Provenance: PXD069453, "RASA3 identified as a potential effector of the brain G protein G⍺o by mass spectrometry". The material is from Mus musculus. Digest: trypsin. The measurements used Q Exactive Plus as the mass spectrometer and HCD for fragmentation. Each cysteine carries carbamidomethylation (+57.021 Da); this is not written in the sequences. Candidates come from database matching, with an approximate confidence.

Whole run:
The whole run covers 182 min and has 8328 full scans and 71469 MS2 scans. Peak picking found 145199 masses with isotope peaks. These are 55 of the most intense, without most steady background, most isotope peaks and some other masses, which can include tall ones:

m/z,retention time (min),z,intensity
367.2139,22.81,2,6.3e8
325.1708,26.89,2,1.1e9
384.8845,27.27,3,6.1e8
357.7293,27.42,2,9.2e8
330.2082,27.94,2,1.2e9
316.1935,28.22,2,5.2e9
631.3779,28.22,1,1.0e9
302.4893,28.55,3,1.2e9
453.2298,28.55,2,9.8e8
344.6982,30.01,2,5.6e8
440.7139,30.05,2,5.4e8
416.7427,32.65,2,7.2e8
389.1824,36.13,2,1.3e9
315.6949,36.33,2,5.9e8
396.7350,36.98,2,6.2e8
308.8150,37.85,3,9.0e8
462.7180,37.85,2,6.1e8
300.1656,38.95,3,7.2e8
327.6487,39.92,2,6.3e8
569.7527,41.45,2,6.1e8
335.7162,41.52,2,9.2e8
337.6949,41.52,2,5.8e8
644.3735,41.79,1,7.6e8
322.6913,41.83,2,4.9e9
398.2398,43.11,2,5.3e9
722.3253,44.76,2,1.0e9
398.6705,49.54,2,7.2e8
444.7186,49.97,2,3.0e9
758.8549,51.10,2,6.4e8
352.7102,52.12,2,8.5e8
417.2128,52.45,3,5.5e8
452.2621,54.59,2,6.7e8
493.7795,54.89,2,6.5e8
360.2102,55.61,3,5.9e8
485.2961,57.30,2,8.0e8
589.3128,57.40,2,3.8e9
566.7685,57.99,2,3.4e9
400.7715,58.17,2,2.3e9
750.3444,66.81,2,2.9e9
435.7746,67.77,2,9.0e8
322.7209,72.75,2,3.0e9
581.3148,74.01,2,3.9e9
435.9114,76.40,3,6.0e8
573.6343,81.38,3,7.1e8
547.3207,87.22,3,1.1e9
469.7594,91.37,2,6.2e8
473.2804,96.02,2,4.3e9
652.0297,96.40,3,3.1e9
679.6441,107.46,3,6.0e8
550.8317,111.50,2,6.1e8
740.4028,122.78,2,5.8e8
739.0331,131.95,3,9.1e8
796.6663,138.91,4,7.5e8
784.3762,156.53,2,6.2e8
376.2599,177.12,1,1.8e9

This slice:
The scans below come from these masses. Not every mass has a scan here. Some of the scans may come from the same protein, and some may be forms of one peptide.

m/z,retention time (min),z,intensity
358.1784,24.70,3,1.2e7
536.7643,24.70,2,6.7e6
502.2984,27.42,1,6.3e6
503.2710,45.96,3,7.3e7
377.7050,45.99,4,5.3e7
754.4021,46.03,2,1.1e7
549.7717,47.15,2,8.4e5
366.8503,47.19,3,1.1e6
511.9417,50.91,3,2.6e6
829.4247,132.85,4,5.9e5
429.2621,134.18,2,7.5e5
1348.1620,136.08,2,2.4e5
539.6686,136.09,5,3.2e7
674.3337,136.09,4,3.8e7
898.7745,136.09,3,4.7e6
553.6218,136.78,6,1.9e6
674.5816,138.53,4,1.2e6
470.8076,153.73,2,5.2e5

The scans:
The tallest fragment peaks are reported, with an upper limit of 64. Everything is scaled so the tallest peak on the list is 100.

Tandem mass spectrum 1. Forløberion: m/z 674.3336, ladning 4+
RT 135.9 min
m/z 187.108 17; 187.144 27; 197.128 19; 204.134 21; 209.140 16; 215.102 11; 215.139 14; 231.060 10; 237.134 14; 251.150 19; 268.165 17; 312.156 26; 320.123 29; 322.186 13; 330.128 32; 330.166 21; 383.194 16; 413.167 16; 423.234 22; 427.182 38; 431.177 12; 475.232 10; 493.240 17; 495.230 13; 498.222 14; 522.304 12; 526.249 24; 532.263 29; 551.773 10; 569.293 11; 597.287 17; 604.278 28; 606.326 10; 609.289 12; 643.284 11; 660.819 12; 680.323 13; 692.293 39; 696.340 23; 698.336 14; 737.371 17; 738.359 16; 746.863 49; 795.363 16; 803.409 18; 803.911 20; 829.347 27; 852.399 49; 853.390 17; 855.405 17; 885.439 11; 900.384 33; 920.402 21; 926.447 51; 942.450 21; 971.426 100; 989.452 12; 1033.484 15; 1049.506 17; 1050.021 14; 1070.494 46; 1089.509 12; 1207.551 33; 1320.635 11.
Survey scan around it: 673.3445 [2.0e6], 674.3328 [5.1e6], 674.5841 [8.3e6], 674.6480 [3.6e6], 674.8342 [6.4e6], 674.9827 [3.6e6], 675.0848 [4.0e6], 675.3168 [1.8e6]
Candidate: APVDDVTLDYLTALHVAAHCGHYR (95%)
Protein: Ankyrin-2 (Ank2, Q8C8R3)
Assigned peaks: 187.108 internal-VD-CO, 187.144 internal-TL-CO, 197.128 internal-PV, 209.140 internal-HV-CO, 215.102 internal-VD, 215.139 internal-TL, 231.060 internal-DD, 237.134 internal-HV, 251.150 internal-LH, 268.165 b3, 312.156 internal-PVD, 322.186 internal-ALH, 330.128 internal-VDD, 330.166 internal-TLD, 383.194 b4, 423.234 internal-TALH, 427.182 internal-PVDD, 431.177 internal-DDVT, 498.222 b5, 526.249 internal-PVDDV, 532.263 y4, 569.293 a6, 597.287 b6, 604.278 y10++, 660.819 y11++, 680.323 b7-H2O, 692.293 y5, 696.340 y12++, 698.336 b7, 738.359 y13-NH3++, 746.863 y13++, 803.409 y14++, 803.911 b15-H2O++, 829.347 y6, 900.384 y7, 926.447 b9, 942.450 y16++, 971.426 y8, 1049.506 y18++, 1070.494 y9, 1089.509 b10, 1207.551 y10, 1320.635 y11

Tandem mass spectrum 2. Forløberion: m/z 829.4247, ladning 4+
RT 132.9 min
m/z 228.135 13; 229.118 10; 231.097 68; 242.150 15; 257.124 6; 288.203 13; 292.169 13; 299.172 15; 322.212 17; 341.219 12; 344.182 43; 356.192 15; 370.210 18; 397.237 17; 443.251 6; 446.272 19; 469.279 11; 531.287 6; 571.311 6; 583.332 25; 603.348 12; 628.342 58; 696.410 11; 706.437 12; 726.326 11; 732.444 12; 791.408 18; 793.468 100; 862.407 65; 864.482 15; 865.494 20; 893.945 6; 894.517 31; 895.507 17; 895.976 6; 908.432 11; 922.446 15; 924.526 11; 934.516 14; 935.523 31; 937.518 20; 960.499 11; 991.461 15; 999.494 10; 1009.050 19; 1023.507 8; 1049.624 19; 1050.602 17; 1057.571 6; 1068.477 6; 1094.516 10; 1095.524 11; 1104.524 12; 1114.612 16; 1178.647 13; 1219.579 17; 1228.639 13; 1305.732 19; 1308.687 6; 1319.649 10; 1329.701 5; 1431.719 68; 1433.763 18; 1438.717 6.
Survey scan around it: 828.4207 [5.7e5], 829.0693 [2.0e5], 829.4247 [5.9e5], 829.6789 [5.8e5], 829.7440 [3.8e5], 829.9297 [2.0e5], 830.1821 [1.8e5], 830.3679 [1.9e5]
Candidate: TEIVQLLLQHM(ox)AHPDAATTNGYTPLHISAR (90%)
Protein: Ankyrin-2 (Ank2, Q8C8R3)
Assigned peaks: 231.097 b2, 292.169 y5++, 341.219 internal-IVQ, 344.182 b3, 397.237 y7++, 443.251 b4, 446.272 y4, 571.311 b5, 583.332 y5, 696.410 y6, 793.468 y7, 894.517 y8, 1057.571 y9, 1114.612 y10, 1228.639 y11, 1329.701 y12

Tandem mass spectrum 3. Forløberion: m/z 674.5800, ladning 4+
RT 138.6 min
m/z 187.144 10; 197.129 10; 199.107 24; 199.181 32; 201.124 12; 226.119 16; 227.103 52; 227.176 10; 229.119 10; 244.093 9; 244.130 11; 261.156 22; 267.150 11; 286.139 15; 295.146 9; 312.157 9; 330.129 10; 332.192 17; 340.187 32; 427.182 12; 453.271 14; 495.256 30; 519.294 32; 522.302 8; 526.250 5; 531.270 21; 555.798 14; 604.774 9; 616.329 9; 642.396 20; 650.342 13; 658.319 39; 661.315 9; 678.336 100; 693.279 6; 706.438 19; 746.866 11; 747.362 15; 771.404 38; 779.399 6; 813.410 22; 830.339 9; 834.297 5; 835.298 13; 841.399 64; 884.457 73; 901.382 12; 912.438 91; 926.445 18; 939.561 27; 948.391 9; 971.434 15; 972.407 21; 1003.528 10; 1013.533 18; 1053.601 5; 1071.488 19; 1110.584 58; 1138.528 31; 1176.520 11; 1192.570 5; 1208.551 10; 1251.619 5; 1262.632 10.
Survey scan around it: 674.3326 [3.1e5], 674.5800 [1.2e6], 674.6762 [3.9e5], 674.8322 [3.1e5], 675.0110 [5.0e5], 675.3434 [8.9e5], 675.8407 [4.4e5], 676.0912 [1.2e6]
Candidate: APVDDVTLDYLTALHVAAHCGHYR(cit) (40%)
Protein: Ankyrin-2 (Ank2, Q8C8R3), if the peptide is right
Assigned peaks: 604.774 y10++, 661.315 y11++, 693.279 y5, 747.362 y13++, 830.339 y6, 901.382 y7, 926.445 b9, 972.407 y8, 1071.488 y9, 1208.551 y10, 1251.619 b23-H2O++

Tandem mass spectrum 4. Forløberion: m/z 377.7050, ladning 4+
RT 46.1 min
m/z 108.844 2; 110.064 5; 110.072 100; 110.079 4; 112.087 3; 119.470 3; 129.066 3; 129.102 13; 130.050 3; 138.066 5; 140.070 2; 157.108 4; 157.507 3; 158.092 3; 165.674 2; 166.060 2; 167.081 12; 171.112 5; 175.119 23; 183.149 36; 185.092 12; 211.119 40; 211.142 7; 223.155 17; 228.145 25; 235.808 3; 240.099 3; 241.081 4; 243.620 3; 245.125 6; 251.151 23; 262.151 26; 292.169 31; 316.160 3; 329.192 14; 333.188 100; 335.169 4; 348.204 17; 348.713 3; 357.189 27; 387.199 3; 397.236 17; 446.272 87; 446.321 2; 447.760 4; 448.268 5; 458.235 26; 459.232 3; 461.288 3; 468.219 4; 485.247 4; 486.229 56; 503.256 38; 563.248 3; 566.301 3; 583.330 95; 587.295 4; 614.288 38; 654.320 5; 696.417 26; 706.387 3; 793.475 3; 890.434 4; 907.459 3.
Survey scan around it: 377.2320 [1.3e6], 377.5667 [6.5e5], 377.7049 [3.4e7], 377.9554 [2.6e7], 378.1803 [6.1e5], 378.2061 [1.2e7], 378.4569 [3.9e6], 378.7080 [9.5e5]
Candidate: AREEQTPLHIASR (99%)
Protein: Ankyrin-2 (Ank2, Q8C8R3)
Assigned peaks: 110.072 Imm-H, 112.087 Imm-R-NH3, 157.108 y1-H2O, 158.092 y1-NH3, 175.119 y1, 183.149 internal-PL-CO, 211.119 b2-NH3, 211.142 internal-PL, 223.155 internal-LH-CO, 228.145 b2, 243.620 b4++, 245.125 y2-NH3, 251.151 internal-LH, 262.151 y2, 292.169 y5++, 316.160 y3-NH3, 329.192 a3, 333.188 y3, 348.204 internal-PLH, 348.713 y6++, 357.189 b3, 397.236 y7++, 446.272 y4, 447.760 y8++, 458.235 a4, 461.288 internal-PLHI, 468.219 b4-H2O, 486.229 b4, 566.301 y5-NH3, 583.330 y5, 614.288 b5, 696.417 y6, 793.475 y7, 907.459 b8-H2O

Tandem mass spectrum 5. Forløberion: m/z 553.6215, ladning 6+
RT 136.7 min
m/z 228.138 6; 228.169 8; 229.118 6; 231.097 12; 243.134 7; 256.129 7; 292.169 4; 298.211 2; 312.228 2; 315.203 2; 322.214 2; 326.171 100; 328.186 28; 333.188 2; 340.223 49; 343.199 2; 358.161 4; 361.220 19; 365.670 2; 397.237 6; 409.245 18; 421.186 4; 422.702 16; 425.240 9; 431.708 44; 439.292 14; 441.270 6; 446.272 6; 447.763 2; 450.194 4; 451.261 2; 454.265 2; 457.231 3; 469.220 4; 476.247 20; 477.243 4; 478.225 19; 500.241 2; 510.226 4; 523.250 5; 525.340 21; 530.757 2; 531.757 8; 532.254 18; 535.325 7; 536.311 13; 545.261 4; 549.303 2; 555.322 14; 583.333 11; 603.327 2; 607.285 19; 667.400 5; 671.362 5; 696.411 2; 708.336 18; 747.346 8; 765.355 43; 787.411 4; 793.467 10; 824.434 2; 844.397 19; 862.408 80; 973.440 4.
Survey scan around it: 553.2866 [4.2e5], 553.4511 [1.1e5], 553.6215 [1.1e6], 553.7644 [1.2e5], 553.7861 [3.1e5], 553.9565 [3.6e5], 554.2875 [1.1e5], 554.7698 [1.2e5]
Candidate: TEIVQLLLQHM(ox)AHPDAATTN(deam)GYTPLHISAR at M+1 (65%); alternatively TEIVQLLLQHM(ox)AHPDAATTNGYTPLHISAR at M+2 (20%)
The 1 Da shift has two readings: isotope or deamidation.
Protein: Ankyrin-2 (Ank2, Q8C8R3)
Assigned peaks, taking the likeliest candidate: 231.097 b2, 292.169 y5++, 326.171 b3-H2O, 333.188 y3, 397.237 y7++, 421.186 internal-AHPD, 425.240 b4-H2O, 446.272 y4, 447.763 y8++, 583.333 y5, 696.411 y6, 793.467 y7

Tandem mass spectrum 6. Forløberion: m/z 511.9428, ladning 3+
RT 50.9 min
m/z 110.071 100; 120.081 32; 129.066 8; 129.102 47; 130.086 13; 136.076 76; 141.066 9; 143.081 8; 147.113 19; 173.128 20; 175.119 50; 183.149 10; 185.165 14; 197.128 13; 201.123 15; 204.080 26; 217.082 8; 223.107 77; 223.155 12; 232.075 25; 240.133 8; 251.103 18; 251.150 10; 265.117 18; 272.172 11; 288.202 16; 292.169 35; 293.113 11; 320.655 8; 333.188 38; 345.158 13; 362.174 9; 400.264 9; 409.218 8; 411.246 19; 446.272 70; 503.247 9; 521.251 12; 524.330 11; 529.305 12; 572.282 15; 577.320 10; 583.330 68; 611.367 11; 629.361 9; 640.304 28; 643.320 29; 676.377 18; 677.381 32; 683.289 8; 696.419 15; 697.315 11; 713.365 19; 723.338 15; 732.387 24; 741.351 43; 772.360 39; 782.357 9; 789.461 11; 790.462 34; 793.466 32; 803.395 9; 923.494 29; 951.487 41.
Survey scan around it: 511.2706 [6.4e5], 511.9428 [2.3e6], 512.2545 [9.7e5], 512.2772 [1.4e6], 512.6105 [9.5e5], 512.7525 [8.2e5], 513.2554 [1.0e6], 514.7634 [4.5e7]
Candidate: not identified

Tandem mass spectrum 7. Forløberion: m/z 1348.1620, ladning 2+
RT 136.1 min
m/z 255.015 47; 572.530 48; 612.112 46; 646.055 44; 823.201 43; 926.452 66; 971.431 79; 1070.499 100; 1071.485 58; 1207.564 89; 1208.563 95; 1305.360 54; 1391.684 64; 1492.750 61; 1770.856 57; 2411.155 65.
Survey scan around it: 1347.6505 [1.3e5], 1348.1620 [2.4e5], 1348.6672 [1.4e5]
Candidate: APVDDVTLDYLTALHVAAHCGHYR at M+1 (90%)
Protein: Ankyrin-2 (Ank2, Q8C8R3)
Assigned peaks: 926.452 b9, 971.431 y8, 1070.499 y9, 1207.564 y10, 1208.563 y10 isotope, 1391.684 y12, 1492.750 y13

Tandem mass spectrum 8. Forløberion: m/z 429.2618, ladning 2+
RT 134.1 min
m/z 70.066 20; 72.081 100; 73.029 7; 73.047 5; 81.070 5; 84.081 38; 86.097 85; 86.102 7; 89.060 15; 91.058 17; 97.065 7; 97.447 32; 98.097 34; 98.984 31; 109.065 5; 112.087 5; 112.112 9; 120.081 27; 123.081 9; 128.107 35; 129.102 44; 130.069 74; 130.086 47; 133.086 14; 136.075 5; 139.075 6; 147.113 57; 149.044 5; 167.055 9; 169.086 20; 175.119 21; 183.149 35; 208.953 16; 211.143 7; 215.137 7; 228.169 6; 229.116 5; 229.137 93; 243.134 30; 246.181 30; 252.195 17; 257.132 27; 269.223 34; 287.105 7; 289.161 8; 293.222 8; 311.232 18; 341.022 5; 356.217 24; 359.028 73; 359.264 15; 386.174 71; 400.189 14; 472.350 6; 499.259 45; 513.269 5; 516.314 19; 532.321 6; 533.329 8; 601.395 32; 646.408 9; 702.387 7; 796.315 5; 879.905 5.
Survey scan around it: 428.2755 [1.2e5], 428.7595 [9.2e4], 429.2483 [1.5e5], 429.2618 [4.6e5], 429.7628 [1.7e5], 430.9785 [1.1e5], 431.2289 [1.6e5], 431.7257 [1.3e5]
Candidate: (+26)-VMELLVK (90%)
Protein: Ankyrin-2 (Ank2, Q8C8R3)
Assigned peaks: 72.081 Imm-V, 84.081 Imm-K-NH3, 86.097 Imm-L/I, 98.097 a1, 129.102 y1-H2O, 130.086 y1-NH3, 147.113 y1, 215.137 internal-EL-CO, 228.169 y2-H2O, 229.137 a2, 243.134 internal-EL, 246.181 y2, 257.132 b2, 356.217 internal-ELL, 359.264 y3, 386.174 b3, 472.350 y4, 499.259 b4, 601.395 y5

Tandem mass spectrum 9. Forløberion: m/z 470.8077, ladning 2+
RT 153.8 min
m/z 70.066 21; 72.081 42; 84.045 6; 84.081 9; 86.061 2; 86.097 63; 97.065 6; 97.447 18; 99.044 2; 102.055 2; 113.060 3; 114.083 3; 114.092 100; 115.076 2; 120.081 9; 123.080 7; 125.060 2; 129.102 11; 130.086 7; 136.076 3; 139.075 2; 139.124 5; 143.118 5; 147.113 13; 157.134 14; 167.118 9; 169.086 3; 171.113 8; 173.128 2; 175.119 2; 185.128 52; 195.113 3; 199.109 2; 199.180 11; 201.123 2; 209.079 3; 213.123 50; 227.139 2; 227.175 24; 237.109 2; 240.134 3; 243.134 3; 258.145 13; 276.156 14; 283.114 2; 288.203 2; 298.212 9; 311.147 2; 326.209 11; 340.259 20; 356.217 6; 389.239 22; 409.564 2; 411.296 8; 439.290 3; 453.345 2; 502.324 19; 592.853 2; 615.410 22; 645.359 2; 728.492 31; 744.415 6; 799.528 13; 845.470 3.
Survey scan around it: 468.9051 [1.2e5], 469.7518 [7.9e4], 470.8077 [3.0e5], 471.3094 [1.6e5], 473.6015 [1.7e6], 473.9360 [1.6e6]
Candidate: (ac)-VALLLLEK (85%)
Protein: Ankyrin-2 (Ank2, Q8C8R3) (or a close relative)
Assigned peaks: 72.081 Imm-V, 84.045 Imm-E-H2O, 84.081 Imm-K-NH3, 86.097 Imm-L/I, 102.055 Imm-E, 114.092 a1, 129.102 y1-H2O, 130.086 y1-NH3, 147.113 y1, 185.128 a2, 195.113 b2-H2O, 199.180 internal-LL-CO, 213.123 b2, 227.175 internal-LL, 243.134 internal-LE, 258.145 y2-H2O, 276.156 y2, 298.212 a3, 326.209 b3, 340.259 internal-LLL, 356.217 internal-LLE, 389.239 y3, 411.296 a4, 439.290 b4, 453.345 internal-LLLL, 502.324 y4, 615.410 y5, 728.492 y6, 799.528 y7

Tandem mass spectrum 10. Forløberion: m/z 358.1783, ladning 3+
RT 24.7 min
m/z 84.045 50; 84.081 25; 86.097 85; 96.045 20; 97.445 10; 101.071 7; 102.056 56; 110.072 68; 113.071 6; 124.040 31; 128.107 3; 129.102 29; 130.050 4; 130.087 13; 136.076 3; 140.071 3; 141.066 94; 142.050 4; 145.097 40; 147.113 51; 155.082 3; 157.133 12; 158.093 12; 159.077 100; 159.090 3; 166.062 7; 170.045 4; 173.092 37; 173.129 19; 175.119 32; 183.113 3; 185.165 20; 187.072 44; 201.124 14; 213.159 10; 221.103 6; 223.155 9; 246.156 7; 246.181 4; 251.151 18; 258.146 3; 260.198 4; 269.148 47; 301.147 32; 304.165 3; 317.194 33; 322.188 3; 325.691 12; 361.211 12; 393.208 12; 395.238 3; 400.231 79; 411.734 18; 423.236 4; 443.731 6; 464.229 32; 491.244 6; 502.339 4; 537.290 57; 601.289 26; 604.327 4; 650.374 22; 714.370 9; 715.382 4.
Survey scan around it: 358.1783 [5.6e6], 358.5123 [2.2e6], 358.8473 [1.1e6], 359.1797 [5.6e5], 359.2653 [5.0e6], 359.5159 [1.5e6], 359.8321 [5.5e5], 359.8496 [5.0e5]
Candidate: GETALHM(ox)AAR (99%)
Protein: Ankyrin-2 (Ank2, Q8C8R3) (or a close relative)
Assigned peaks: 84.045 Imm-E-H2O, 86.097 Imm-L/I, 102.056 Imm-E, 110.072 Imm-H, 158.093 y1-NH3, 159.077 a2, 175.119 y1, 187.072 b2, 246.156 y2, 269.148 y5-CH4SO++, 301.147 y5++, 317.194 y3, 322.188 internal-ALH, 361.211 y7-CH4SO++, 393.208 y7++, 400.231 y4-CH4SO, 411.734 y8-CH4SO++, 423.236 internal-TALH, 443.731 y8++, 464.229 y4, 537.290 y5-CH4SO, 601.289 y5, 650.374 y6-CH4SO, 714.370 y6

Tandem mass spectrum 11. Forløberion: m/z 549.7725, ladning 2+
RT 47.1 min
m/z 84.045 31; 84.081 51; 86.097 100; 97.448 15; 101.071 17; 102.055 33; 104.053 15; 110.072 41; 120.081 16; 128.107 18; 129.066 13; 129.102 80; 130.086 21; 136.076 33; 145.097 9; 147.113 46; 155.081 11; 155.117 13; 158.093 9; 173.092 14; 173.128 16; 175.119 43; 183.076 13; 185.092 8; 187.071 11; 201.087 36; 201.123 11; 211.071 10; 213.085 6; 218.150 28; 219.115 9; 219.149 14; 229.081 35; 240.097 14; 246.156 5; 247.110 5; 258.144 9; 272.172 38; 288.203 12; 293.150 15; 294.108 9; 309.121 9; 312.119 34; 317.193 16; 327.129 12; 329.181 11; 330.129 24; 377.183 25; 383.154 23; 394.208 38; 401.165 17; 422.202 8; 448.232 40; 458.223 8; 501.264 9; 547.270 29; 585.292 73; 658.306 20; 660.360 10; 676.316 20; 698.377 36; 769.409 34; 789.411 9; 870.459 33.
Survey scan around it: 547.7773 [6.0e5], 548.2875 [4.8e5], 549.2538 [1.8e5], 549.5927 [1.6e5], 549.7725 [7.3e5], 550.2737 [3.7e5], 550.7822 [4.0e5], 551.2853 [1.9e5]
Compared with scan 10, the neutral mass is about 26.02 Da heavier. The peaks in common include that scan's y1, y2 and y3.
Candidate: (ac)-GETALHMAAR (85%)
Protein: Ankyrin-2 (Ank2, Q8C8R3) (or a close relative)
Assigned peaks: 84.045 Imm-E-H2O, 86.097 Imm-L/I, 102.055 Imm-E, 104.053 Imm-M, 110.072 Imm-H, 145.097 internal-TA-CO, 155.081 internal-TA-H2O, 158.093 y1-NH3, 173.092 internal-TA, 175.119 y1, 201.087 a2, 211.071 b2-H2O, 229.081 b2, 246.156 y2, 293.150 y5++, 312.119 b3-H2O, 317.193 y3, 330.129 b3, 383.154 b4-H2O, 401.165 b4, 448.232 y4, 585.292 y5, 698.377 y6, 769.409 y7, 870.459 y8

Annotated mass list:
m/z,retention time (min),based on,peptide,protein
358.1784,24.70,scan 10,GETALHM(ox)AAR,Ank2 (or a close relative)
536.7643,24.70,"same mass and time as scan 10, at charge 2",GETALHM(ox)AAR,Ank2 (or a close relative)
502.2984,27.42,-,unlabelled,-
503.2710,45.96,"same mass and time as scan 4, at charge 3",AREEQTPLHIASR,Ank2
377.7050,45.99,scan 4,AREEQTPLHIASR,Ank2
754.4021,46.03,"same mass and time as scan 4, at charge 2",AREEQTPLHIASR,Ank2
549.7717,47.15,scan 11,(ac)-GETALHMAAR,Ank2 (or a close relative)
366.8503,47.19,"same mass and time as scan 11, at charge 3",(ac)-GETALHMAAR,Ank2 (or a close relative)
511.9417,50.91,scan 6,unlabelled,-
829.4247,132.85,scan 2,TEIVQLLLQHM(ox)AHPDAATTNGYTPLHISAR,Ank2
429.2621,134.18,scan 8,(+26)-VMELLVK,Ank2
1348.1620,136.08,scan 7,APVDDVTLDYLTALHVAAHCGHYR at M+1,Ank2
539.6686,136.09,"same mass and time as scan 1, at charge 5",APVDDVTLDYLTALHVAAHCGHYR,Ank2
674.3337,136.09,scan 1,APVDDVTLDYLTALHVAAHCGHYR,Ank2
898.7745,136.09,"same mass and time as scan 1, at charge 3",APVDDVTLDYLTALHVAAHCGHYR,Ank2
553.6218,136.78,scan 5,TEIVQLLLQHM(ox)AHPDAATTN(deam)GYTPLHISAR at M+1 (uncertain),Ank2
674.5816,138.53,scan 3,APVDDVTLDYLTALHVAAHCGHYR(cit) (only a guess),"Ank2, if the peptide is right"
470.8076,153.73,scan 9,(ac)-VALLLLEK,Ank2 (or a close relative)

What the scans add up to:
- Scans 1, 2, 4, 5, 7, 8, 9, 10 and 11: 6 peptides of Ankyrin-2 (Ank2, Q8C8R3). These scans cover residues 356-379, 413-419, 464-473, 494-506, 510-539 and 611-618 of its 3898 residues. 2 of the peptides could also come from a close relative. Scan 3 may belong here too.